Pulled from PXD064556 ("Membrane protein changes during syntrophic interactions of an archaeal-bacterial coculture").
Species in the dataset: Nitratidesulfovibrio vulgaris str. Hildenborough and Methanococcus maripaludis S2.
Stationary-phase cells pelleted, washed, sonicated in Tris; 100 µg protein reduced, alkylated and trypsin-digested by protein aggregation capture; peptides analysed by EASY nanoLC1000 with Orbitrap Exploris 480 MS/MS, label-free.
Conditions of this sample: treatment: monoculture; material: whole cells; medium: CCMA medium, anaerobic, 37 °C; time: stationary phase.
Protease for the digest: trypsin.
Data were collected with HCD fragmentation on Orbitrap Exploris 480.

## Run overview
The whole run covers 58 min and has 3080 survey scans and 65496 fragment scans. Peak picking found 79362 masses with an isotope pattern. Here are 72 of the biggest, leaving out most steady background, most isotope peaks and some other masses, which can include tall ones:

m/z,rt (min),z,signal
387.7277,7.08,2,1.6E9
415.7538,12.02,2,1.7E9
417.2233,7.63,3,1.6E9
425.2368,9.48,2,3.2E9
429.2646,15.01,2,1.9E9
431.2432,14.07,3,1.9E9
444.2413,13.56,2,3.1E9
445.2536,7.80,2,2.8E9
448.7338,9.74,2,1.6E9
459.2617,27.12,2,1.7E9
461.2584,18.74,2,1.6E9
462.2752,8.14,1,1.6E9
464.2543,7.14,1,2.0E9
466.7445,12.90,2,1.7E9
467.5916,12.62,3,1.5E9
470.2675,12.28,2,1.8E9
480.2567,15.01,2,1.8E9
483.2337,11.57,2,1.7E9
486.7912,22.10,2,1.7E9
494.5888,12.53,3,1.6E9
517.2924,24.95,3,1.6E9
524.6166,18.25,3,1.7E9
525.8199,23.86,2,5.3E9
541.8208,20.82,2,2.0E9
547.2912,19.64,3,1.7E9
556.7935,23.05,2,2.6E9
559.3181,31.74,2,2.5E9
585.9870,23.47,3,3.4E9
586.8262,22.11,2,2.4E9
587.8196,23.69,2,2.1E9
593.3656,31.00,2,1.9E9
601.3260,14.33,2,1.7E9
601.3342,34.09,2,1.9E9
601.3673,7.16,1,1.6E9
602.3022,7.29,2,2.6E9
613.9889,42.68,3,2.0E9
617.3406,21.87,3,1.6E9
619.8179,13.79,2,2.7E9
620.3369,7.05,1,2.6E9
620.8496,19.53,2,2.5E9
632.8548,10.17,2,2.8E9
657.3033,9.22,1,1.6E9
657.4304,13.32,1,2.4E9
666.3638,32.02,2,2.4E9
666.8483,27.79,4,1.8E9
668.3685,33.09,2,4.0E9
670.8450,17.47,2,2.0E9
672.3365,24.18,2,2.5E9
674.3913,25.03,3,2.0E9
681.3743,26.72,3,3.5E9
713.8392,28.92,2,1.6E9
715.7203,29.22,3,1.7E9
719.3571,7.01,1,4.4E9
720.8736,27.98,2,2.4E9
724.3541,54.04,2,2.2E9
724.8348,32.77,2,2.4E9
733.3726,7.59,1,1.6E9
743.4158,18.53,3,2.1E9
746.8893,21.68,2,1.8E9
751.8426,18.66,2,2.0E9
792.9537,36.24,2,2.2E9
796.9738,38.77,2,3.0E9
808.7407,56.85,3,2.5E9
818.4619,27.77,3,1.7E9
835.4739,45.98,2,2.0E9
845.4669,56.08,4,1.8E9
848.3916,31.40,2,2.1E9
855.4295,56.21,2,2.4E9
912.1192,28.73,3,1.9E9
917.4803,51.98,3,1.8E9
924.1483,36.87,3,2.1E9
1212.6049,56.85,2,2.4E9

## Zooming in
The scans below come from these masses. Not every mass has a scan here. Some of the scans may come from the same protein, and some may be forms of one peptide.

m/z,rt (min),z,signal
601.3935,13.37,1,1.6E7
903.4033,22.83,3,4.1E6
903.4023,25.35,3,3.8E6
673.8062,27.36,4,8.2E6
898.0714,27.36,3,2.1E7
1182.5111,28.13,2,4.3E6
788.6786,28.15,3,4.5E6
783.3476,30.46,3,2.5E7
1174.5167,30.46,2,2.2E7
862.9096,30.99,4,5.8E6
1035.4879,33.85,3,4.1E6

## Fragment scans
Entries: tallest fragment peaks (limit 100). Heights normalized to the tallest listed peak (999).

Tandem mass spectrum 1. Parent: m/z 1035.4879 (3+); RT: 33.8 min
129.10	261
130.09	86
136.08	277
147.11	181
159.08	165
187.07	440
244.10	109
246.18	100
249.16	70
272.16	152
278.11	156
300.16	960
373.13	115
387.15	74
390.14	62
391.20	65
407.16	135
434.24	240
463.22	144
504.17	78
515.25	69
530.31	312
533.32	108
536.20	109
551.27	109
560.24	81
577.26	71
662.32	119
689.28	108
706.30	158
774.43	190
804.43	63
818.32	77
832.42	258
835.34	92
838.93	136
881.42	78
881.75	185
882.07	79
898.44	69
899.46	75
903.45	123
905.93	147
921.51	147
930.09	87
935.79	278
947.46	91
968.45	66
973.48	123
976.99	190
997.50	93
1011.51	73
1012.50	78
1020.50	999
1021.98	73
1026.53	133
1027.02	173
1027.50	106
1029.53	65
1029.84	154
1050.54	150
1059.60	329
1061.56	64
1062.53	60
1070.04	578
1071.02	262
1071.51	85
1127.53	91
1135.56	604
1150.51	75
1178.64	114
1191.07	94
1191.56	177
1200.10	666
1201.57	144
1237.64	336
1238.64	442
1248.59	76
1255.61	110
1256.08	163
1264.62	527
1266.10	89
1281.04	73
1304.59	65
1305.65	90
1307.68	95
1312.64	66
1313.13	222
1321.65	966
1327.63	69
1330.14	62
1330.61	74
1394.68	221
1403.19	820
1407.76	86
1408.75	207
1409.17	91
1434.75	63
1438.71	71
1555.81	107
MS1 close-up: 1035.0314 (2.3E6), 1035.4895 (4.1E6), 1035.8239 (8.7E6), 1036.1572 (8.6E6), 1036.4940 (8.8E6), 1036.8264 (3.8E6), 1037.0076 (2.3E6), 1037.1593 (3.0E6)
Assigned peaks: y1 at 147.11, y2 at 246.18, y4 at 434.24, y5 at 533.32, y9 at 1059.60, y9(2+) at 530.31, y14(2+) at 838.93, y15(2+) at 903.45, y16(2+) at 976.99, y17(2+) at 1020.50, y18(2+) at 1070.04, y19(2+) at 1135.56, b2 at 187.07, b3 at 300.16, b4 at 463.22, b5 at 577.26, b6 at 706.30, b7 at 835.34, y1-H2O at 129.10, y1-NH3 at 130.09, y20-H2O(2+) at 1191.07, y20-NH3(2+) at 1191.56, y21-H2O(2+) at 1255.61, y21-NH3(2+) at 1256.08, b5-NH3 at 560.24, b6-NH3 at 689.28, b7-NH3 at 818.32, a2 at 159.08, a3 at 272.16, YN internal at 278.11, NEE internal at 373.13, IYN internal at 391.20, YNE internal at 407.16, YNEE internal at 536.20, Imm-Y at 136.08
Match: DAIYNEEMVSFENKEMDQREIVGMVK - 99%
Further peaks fit a co-eluting peptide: AAEDKFGLPEIAYISTESK [z=2] - b4 at 387.15, b5 at 515.25, y5 at 551.27, b6 at 662.32, b8 at 832.42, y11 at 1237.64

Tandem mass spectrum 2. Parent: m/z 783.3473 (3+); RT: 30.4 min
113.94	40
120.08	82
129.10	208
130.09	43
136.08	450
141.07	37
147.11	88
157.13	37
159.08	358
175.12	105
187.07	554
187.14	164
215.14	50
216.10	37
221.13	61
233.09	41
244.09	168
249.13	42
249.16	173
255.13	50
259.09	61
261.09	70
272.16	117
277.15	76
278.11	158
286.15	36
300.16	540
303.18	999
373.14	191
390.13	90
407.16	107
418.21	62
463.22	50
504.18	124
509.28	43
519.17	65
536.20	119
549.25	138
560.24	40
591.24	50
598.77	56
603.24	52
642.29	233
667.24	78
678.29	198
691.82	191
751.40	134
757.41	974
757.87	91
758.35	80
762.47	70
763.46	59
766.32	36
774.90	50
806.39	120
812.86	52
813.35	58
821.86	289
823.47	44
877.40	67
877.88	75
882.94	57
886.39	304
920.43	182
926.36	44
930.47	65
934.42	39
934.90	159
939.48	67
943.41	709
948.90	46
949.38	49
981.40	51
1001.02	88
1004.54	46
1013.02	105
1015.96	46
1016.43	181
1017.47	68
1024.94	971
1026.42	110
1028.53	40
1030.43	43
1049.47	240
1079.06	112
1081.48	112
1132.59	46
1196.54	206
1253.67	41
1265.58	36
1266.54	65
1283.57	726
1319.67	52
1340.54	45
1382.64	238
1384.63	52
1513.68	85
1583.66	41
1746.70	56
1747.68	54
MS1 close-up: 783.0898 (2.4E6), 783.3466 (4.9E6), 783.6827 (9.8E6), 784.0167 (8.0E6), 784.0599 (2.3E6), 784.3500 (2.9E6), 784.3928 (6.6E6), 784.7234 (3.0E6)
Compared with scan 1, this peptide measures about 756.42 Da lighter. Shared peaks include that scan's b2, b3 and b4. Moved by the same mass, divided by the ion's charge: that scan's y9 to 303.18 (y2 here), y16(2+) to 598.77 (y9(2+) here), y17(2+) to 642.29 (y10(2+) here), y18(2+) to 691.82 (y11(2+) here).
Assigned peaks: y1 at 175.12, y2 at 303.18, y3 at 418.21, y4 at 549.25, y5 at 678.29, y6 at 806.39, y7 at 920.43, y8 at 1049.47, y9 at 1196.54, y9(2+) at 598.77, y10 at 1283.57, y10(2+) at 642.29, y11 at 1382.64, y11(2+) at 691.82, y12 at 1513.68, y13(2+) at 821.86, y14(2+) at 886.39, y15(2+) at 943.41, y16(2+) at 1024.94, y17(2+) at 1081.48, b2 at 187.07, b3 at 300.16, b4 at 463.22, y2-NH3 at 286.15, y10-NH3 at 1266.54, y13-H2O(2+) at 812.86, y13-NH3(2+) at 813.35, y14-NH3(2+) at 877.88, y15-NH3(2+) at 934.90, y16-NH3(2+) at 1016.43, b5-NH3 at 560.24, a2 at 159.08, a3 at 272.16, NE-CO internal at 216.10, EM-CO internal at 233.09, NE internal at 244.09, IY-CO internal at 249.16, EE internal at 259.09, EM internal at 261.09, IY internal at 277.15, YN internal at 278.11, NEE internal at 373.14, EEM internal at 390.13, YNE internal at 407.16, NEEM internal at 504.18, YNEE internal at 536.20, Imm-F at 120.08, Imm-Y at 136.08
Match: DAIYNEEMVSFENKEMDQR - 99%

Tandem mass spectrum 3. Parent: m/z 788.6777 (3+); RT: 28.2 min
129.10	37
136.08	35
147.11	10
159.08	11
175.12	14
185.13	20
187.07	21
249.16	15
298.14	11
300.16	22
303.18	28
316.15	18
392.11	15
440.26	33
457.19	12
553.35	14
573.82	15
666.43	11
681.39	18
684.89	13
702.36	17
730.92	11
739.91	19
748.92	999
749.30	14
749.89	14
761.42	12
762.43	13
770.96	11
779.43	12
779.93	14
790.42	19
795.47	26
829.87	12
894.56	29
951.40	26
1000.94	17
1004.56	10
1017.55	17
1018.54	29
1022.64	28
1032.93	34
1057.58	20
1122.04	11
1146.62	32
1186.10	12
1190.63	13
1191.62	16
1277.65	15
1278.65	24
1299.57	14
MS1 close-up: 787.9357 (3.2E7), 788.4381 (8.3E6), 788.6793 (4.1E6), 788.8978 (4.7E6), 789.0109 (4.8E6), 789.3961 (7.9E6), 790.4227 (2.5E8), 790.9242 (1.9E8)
Relative to scan 2, the neutral mass is about 15.99 Da heavier. Shared peaks include that scan's b2, b3, y1 and y2. Moved by the same mass, divided by the ion's charge: scan 2's y13(2+) to 829.87, y15(2+) to 951.40, y16(2+) to 1032.93.
Assigned peaks: y1 at 175.12, y2 at 303.18, y13(2+) at 829.87, y15(2+) at 951.40, y16(2+) at 1032.93, b2 at 187.07, b3 at 300.16, b11 at 1299.57, y16-CH4SO(2+) at 1000.94, a2 at 159.08, Imm-Y at 136.08
Match: DAIYNEEMVSFENKEM(+15.99)DQR - 80% / DAIYNEEM(+15.99)VSFENKEMDQR - 10%

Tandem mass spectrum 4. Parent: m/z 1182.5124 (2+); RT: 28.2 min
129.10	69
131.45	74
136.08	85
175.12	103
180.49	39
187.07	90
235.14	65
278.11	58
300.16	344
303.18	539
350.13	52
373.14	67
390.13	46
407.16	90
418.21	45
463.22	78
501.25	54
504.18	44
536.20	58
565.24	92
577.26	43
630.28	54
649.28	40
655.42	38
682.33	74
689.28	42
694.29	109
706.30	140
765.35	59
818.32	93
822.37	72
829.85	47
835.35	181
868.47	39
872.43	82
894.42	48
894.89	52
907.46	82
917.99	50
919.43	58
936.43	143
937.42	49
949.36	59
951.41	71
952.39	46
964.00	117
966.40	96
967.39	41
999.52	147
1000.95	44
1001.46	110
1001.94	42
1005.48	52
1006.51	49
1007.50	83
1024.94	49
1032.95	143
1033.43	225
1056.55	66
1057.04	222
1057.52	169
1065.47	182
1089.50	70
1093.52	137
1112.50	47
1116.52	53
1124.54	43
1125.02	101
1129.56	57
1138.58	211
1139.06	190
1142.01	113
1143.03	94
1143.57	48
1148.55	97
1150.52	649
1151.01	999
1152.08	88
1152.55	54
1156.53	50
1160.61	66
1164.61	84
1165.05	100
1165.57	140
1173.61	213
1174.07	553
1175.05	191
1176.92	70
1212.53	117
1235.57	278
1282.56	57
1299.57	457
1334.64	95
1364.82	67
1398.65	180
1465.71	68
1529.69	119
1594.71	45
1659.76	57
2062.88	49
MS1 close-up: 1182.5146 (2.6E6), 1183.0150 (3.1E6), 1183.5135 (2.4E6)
Against scan 2, the neutral mass is about 15.99 Da heavier. Recurring here: scan 2's b2, b3, b4, y1, y2 and y3. Moved by the same mass: that scan's y4 to 565.24, y5 to 694.29, y6 to 822.37, y7 to 936.43, y9 to 1212.53.
Assigned peaks: y1 at 175.12, y2 at 303.18, y3 at 418.21, y4 at 565.24, y5 at 694.29, y6 at 822.37, y7 at 936.43, y9 at 1212.53, y11 at 1398.65, y12 at 1529.69, y12(2+) at 765.35, y13(2+) at 829.85, y15(2+) at 951.41, y16(2+) at 1032.95, b2 at 187.07, b3 at 300.16, b4 at 463.22, b5 at 577.26, b6 at 706.30, b7 at 835.35, b8 at 966.40, b9 at 1065.47, b11 at 1299.57, y4-CH4SO at 501.25, y5-CH4SO at 630.28, y7-CH4SO at 872.43, y10-CH4SO at 1235.57, y11-CH4SO at 1334.64, y13-CH4SO at 1594.71, b6-NH3 at 689.28, b7-NH3 at 818.32, b8-NH3 at 949.36, precursor-CH4SO(2+) at 1150.52, NEE internal at 373.14, YNE internal at 407.16, NEEM internal at 504.18, YNEE internal at 536.20, Imm-Y at 136.08, precursor-CH4SO(2+)+i at 1151.01
Match: DAIYNEEMVSFENKEM(+15.99)DQR - 99%

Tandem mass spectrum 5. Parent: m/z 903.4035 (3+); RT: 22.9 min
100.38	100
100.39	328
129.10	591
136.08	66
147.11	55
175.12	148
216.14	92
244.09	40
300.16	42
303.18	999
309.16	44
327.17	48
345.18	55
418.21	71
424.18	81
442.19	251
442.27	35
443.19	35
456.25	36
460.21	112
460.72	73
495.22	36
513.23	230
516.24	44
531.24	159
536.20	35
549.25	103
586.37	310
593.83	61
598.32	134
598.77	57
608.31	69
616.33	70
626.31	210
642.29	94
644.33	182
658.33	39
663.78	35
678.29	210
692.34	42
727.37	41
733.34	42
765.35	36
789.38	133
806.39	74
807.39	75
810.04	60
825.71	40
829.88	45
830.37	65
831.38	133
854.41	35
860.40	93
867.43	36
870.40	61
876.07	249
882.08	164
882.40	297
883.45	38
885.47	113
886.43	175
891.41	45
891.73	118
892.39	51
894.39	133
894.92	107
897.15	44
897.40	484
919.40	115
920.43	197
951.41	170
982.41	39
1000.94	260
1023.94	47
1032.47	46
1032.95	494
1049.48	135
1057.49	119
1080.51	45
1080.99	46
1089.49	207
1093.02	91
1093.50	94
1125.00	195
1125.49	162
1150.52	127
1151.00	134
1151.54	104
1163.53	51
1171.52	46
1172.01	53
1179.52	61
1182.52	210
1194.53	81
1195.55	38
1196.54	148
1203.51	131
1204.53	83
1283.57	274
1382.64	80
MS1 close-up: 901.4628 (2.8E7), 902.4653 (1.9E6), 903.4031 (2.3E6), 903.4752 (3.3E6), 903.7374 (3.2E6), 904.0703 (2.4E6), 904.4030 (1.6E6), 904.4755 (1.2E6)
Compared with scan 4, this peptide measures about 344.18 Da heavier. Shared peaks include that scan's y1, y2, y3, y12(2+), y15(2+) and y16(2+). Moved by the same mass: scan 4's b2 to 531.24 (b5 here), b3 to 644.33 (b6 here), b4 to 807.39 (b7 here), b7 to 1179.52 (b10 here).
Assigned peaks: y1 at 175.12, y2 at 303.18, y3 at 418.21, y4 at 549.25, y5 at 678.29, y6 at 806.39, y7 at 920.43, y7(2+) at 460.72, y8 at 1049.48, y9 at 1196.54, y9(2+) at 598.77, y10 at 1283.57, y10(2+) at 642.29, y11 at 1382.64, y12(2+) at 765.35, y13(2+) at 829.88, y14(2+) at 894.39, y15(2+) at 951.41, y16(2+) at 1032.95, y17(2+) at 1089.49, y18(2+) at 1125.00, y19(2+) at 1182.52, y20(3+) at 831.38, b3 at 345.18, b4 at 460.21, b5 at 531.24, b6 at 644.33, b7 at 807.39, b10 at 1179.52, b11(2+) at 663.78, b14(2+) at 830.37, b20(2+) at 1203.51, y8-H2O(2+) at 516.24, y12-CH4SO(2+) at 733.34, y15-CH4SO(2+) at 919.40, y16-CH4SO(2+) at 1000.94, y16-H2O(2+) at 1023.94, y17-CH4SO(2+) at 1057.49, y17-NH3(2+) at 1080.99, y19-CH4SO(2+) at 1150.52, b3-H2O at 327.17, b4-H2O at 442.19, b5-H2O at 513.23, b6-H2O at 626.31, b7-H2O at 789.38, b9-H2O at 1032.47, b20-H2O(2+) at 1194.53, a6 at 616.33, precursor-CH4SO(3+) at 882.08, precursor-H2O(3+) at 897.40, SK internal at 216.14, NE internal at 244.09, DAI internal at 300.16, YNEE internal at 536.20, Imm-Y at 136.08, precursor-CH4SO(3+)+i at 882.40
Match: ESKDAIYNEEM(+15.99)VSFENKEMDQR - 99%

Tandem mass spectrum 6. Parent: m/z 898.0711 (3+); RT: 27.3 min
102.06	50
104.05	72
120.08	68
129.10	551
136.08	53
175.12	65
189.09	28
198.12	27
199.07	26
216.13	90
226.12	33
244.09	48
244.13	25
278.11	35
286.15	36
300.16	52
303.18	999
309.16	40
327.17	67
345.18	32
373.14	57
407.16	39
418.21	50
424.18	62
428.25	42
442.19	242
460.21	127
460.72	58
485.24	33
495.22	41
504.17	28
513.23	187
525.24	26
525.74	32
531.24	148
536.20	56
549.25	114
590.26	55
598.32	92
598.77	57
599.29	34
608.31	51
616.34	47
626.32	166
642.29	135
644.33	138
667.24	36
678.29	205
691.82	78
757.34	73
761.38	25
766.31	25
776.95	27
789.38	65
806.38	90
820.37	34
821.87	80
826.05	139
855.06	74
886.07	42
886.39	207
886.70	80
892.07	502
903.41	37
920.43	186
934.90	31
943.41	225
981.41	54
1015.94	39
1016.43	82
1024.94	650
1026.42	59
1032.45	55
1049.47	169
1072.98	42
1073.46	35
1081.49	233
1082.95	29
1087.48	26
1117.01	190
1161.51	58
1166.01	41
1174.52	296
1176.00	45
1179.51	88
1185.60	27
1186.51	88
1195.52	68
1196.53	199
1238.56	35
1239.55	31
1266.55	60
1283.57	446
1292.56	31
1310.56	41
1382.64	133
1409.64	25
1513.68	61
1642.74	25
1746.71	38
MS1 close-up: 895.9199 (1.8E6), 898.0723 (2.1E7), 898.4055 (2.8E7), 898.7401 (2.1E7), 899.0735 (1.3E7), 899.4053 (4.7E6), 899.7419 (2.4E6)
Relative to scan 5, the neutral mass is about 16.00 Da lighter. The peaks in common include scan 5's y7, y7(2+), y8, y9, y9(2+), y10, y10(2+) and y11. Shifted by that mass, divided by the ion's charge: scan 5's b20(2+) to 1195.52, y12(2+) to 757.34, y13(2+) to 821.87, y14(2+) to 886.39, y15(2+) to 943.41.
Assigned peaks: y1 at 175.12, y2 at 303.18, y3 at 418.21, y4 at 549.25, y5 at 678.29, y6 at 806.38, y7 at 920.43, y7(2+) at 460.72, y8 at 1049.47, y8(2+) at 525.24, y9 at 1196.53, y9(2+) at 598.77, y10 at 1283.57, y10(2+) at 642.29, y11 at 1382.64, y11(2+) at 691.82, y12 at 1513.68, y12(2+) at 757.34, y13(2+) at 821.87, y14(2+) at 886.39, y15(2+) at 943.41, y16(2+) at 1024.94, y17(2+) at 1081.49, y18(2+) at 1117.01, y19(2+) at 1174.52, y20(2+) at 1238.56, y20(3+) at 826.05, y21(3+) at 855.06, b3 at 345.18, b4 at 460.21, b5 at 531.24, b6 at 644.33, b9(2+) at 525.74, b10 at 1179.51, b10(2+) at 590.26, b11 at 1310.56, b12 at 1409.64, b20(2+) at 1195.52, y2-NH3 at 286.15, y10-NH3 at 1266.55, y16-H2O(2+) at 1015.94, y16-NH3(2+) at 1016.43, y17-NH3(2+) at 1072.98, y19-NH3(2+) at 1166.01, b2-H2O at 199.07, b3-H2O at 327.17, b4-H2O at 442.19, b5-H2O at 513.23, b6-H2O at 626.32, b7-H2O at 789.38, b10-H2O at 1161.51, b11-H2O at 1292.56, b16-H2O(2+) at 934.90, b20-H2O(2+) at 1186.51, a1 at 102.06, a2 at 189.09, a6 at 616.34, precursor-H2O(3+) at 892.07, SK-H2O internal at 198.12, SK internal at 216.13, NE internal at 244.09, KD internal at 244.13, YN internal at 278.11, DAI internal at 300.16, NEE internal at 373.14, YNE internal at 407.16, KDAI internal at 428.25, YNEE internal at 536.20, Imm-M at 104.05, Imm-F at 120.08, Imm-Y at 136.08
Match: ESKDAIYNEEMVSFENKEMDQR - 99%

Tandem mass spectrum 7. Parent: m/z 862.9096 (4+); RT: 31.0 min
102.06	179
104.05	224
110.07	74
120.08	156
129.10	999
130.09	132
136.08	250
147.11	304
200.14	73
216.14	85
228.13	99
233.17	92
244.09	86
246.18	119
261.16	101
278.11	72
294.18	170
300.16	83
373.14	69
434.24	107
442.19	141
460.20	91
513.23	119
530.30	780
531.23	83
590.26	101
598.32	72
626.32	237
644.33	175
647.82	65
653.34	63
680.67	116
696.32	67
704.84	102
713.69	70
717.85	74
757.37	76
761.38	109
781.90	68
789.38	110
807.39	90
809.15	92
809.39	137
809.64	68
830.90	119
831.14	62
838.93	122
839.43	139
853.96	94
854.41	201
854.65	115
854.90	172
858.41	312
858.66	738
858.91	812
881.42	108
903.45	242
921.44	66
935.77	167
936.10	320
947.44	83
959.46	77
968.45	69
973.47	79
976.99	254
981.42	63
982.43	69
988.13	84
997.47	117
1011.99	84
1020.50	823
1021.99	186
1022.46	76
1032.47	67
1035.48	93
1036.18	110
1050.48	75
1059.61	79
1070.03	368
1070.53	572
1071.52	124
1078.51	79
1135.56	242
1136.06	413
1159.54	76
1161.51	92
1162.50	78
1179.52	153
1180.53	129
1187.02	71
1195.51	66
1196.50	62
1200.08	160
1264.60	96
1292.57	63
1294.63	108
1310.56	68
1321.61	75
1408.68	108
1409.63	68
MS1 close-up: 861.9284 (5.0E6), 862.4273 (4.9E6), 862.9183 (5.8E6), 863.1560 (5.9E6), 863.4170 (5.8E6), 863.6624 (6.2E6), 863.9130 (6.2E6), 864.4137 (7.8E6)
Compared with scan 1, this peptide measures about 344.17 Da heavier. Recurring here: scan 1's y9, y9(2+), y14(2+), y15(2+), y16(2+), y17(2+), y18(2+) and y19(2+). Shifted by that mass: that scan's b2 to 531.23 (b5 here), b3 to 644.33 (b6 here), b4 to 807.39 (b7 here), b5 to 921.44 (b8 here), b6 to 1050.48 (b9 here).
Assigned peaks: y1 at 147.11, y2 at 246.18, y4 at 434.24, y9 at 1059.61, y9(2+) at 530.30, y11(2+) at 653.34, y12(2+) at 717.85, y13(2+) at 781.90, y14(2+) at 838.93, y15(2+) at 903.45, y16(2+) at 976.99, y17(2+) at 1020.50, y17(3+) at 680.67, y18(2+) at 1070.03, y18(3+) at 713.69, y19(2+) at 1135.56, y19(3+) at 757.37, y20(2+) at 1200.08, y21(2+) at 1264.60, y22(2+) at 1321.61, y22(3+) at 881.42, y23(3+) at 935.77, y24(3+) at 973.47, y26(3+) at 1035.48, b4 at 460.20, b5 at 531.23, b6 at 644.33, b7 at 807.39, b8 at 921.44, b9 at 1050.48, b10 at 1179.52, b10(2+) at 590.26, b11 at 1310.56, b12 at 1409.63, b20(2+) at 1195.51, y1-H2O at 129.10, y1-NH3 at 130.09, y17-NH3(2+) at 1011.99, b4-H2O at 442.19, b5-H2O at 513.23, b6-H2O at 626.32, b7-H2O at 789.38, b9-H2O at 1032.47, b10-H2O at 1161.51, b10-NH3 at 1162.50, b11-H2O at 1292.57, b12-H2O(2+) at 696.32, a1 at 102.06, precursor-H2O(4+) at 858.41, precursor-NH3(4+) at 858.66, SK internal at 216.14, NE internal at 244.09, YN internal at 278.11, DAI internal at 300.16, NEE internal at 373.14, Imm-M at 104.05, Imm-F at 120.08, Imm-Y at 136.08, y14(2+)+i at 839.43, precursor-NH3(4+)+i at 858.91, y23(3+)+i at 936.10, y18(2+)+i at 1070.53, y19(2+)+i at 1136.06
Match: ESKDAIYNEEMVSFENKEMDQREIVGMVK - 99%

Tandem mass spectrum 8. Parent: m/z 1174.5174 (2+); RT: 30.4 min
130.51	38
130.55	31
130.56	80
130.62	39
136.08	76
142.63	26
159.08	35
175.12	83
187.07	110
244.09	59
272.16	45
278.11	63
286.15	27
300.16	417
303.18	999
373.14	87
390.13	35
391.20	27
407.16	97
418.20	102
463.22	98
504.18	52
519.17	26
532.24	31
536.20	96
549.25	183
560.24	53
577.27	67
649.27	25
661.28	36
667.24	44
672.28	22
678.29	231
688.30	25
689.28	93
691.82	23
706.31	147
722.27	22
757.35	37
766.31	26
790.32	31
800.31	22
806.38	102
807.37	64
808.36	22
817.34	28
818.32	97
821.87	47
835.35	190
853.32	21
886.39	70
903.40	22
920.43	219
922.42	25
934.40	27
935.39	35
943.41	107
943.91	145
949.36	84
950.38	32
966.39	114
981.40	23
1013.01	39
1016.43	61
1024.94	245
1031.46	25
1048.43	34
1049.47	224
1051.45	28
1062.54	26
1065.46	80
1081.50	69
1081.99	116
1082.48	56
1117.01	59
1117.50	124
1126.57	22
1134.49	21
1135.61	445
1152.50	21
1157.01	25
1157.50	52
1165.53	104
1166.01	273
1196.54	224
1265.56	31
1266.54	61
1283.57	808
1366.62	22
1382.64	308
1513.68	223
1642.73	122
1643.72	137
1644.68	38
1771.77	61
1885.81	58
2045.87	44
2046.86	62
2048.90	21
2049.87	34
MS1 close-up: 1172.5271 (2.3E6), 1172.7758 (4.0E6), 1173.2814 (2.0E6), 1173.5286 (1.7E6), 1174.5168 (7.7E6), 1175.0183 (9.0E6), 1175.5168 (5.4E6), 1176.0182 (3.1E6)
Same neutral mass as scan 2, in a different charge state and at about the same time. Shared peaks include scan 2's y10, y11, y11(2+), y12, y13(2+), y14(2+), y15(2+) and y16(2+).
Assigned peaks: y1 at 175.12, y2 at 303.18, y3 at 418.20, y4 at 549.25, y5 at 678.29, y6 at 806.38, y7 at 920.43, y8 at 1049.47, y9 at 1196.54, y10 at 1283.57, y11 at 1382.64, y11(2+) at 691.82, y12 at 1513.68, y12(2+) at 757.35, y13 at 1642.73, y13(2+) at 821.87, y14 at 1771.77, y14(2+) at 886.39, y15 at 1885.81, y15(2+) at 943.41, y16(2+) at 1024.94, y18(2+) at 1117.01, b2 at 187.07, b3 at 300.16, b4 at 463.22, b5 at 577.27, b6 at 706.31, b7 at 835.35, b8 at 966.39, b9 at 1065.46, b10 at 1152.50, y2-NH3 at 286.15, y7-NH3 at 903.40, y8-H2O at 1031.46, y10-H2O at 1265.56, y10-NH3 at 1266.54, y15-H2O(2+) at 934.40, y16-NH3(2+) at 1016.43, b5-NH3 at 560.24, b6-H2O at 688.30, b6-NH3 at 689.28, b7-H2O at 817.34, b7-NH3 at 818.32, b8-NH3 at 949.36, b9-NH3 at 1048.43, b10-H2O at 1134.49, a2 at 159.08, a3 at 272.16, precursor-NH3(2+) at 1166.01, NE internal at 244.09, YN internal at 278.11, NEE internal at 373.14, EEM internal at 390.13, IYN internal at 391.20, YNE internal at 407.16, NEEM internal at 504.18, YNEE internal at 536.20, Imm-Y at 136.08, y15(2+)+i at 943.91, y18(2+)+i at 1117.50, y13+i at 1643.72
Match: DAIYNEEMVSFENKEMDQR - 99%

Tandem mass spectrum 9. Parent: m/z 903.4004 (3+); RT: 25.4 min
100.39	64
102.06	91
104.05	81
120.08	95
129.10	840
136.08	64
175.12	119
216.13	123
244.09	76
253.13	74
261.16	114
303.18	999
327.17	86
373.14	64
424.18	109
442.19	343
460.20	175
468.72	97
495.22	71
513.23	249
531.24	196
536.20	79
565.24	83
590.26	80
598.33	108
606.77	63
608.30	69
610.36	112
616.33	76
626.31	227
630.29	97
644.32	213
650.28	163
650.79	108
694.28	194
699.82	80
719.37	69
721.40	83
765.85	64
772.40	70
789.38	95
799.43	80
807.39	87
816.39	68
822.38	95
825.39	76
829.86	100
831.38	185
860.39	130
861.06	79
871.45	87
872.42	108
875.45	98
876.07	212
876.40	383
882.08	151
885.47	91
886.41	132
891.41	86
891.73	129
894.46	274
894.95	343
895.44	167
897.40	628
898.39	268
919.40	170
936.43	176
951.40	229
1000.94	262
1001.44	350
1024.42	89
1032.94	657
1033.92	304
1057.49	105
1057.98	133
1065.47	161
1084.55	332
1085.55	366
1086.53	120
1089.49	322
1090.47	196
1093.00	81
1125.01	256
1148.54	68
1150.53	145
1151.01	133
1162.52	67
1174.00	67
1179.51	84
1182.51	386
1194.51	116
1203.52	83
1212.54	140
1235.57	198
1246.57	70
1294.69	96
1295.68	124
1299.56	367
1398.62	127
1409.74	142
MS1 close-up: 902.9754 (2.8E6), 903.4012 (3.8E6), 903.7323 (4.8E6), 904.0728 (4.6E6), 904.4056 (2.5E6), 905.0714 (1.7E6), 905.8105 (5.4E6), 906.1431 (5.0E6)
The same precursor as scan 5, but 3 min later. A modification may sit on another residue here, which would move the fragments between the two sites. The peaks in common include scan 5's y2, y13(2+), y15(2+), y16(2+), y17(2+), y18(2+), y19(2+) and y20(3+).
Assigned peaks: y1 at 175.12, y2 at 303.18, y4 at 565.24, y5 at 694.28, y6 at 822.38, y7 at 936.43, y7(2+) at 468.72, y8 at 1065.47, y9 at 1212.54, y9(2+) at 606.77, y10 at 1299.56, y10(2+) at 650.28, y11 at 1398.62, y11(2+) at 699.82, y13(2+) at 829.86, y15(2+) at 951.40, y16(2+) at 1032.94, y17(2+) at 1089.49, y18(2+) at 1125.01, y19(2+) at 1182.51, y20(2+) at 1246.57, y20(3+) at 831.38, y21(3+) at 860.39, b4 at 460.20, b5 at 531.24, b6 at 644.32, b7 at 807.39, b10 at 1179.51, b10(2+) at 590.26, b20(2+) at 1203.52, y5-CH4SO at 630.29, y7-NH3 at 919.40, y9-H2O at 1194.51, y10-CH4SO at 1235.57, y16-CH4SO(2+) at 1000.94, y16-NH3(2+) at 1024.42, y18-CH4SO(2+) at 1093.00, y19-NH3(2+) at 1174.00, b3-H2O at 327.17, b4-H2O at 442.19, b5-H2O at 513.23, b6-H2O at 626.31, b7-H2O at 789.38, a1 at 102.06, a6 at 616.33, precursor-H2O(3+) at 897.40, SK internal at 216.13, NE internal at 244.09, NEE internal at 373.14, YNEE internal at 536.20, Imm-M at 104.05, Imm-F at 120.08, Imm-Y at 136.08, y16-CH4SO(2+)+i at 1001.44
Match: ESKDAIYNEEMVSFENKEM(+15.99)DQR - 99%

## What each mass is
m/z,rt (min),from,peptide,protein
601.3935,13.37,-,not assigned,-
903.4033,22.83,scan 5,ESKDAIYNEEM(+15.99)VSFENKEMDQR,argG
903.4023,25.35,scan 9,ESKDAIYNEEMVSFENKEM(+15.99)DQR,argG
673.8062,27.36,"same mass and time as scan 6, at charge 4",ESKDAIYNEEMVSFENKEMDQR,argG
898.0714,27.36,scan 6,ESKDAIYNEEMVSFENKEMDQR,argG
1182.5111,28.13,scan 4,DAIYNEEMVSFENKEM(+15.99)DQR,argG
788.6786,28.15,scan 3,DAIYNEEMVSFENKEM(+15.99)DQR (site uncertain),argG
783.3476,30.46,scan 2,DAIYNEEMVSFENKEMDQR,argG
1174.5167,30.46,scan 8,DAIYNEEMVSFENKEMDQR,argG
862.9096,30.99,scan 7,ESKDAIYNEEMVSFENKEMDQREIVGMVK,argG
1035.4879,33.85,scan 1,DAIYNEEMVSFENKEMDQREIVGMVK,argG

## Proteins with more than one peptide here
- Scans 1, 2, 3, 4, 5, 6, 7, 8 and 9: 4 peptides of Argininosuccinate synthase (argG, P61527). These scans cover residues 354-382 of its 397 residues.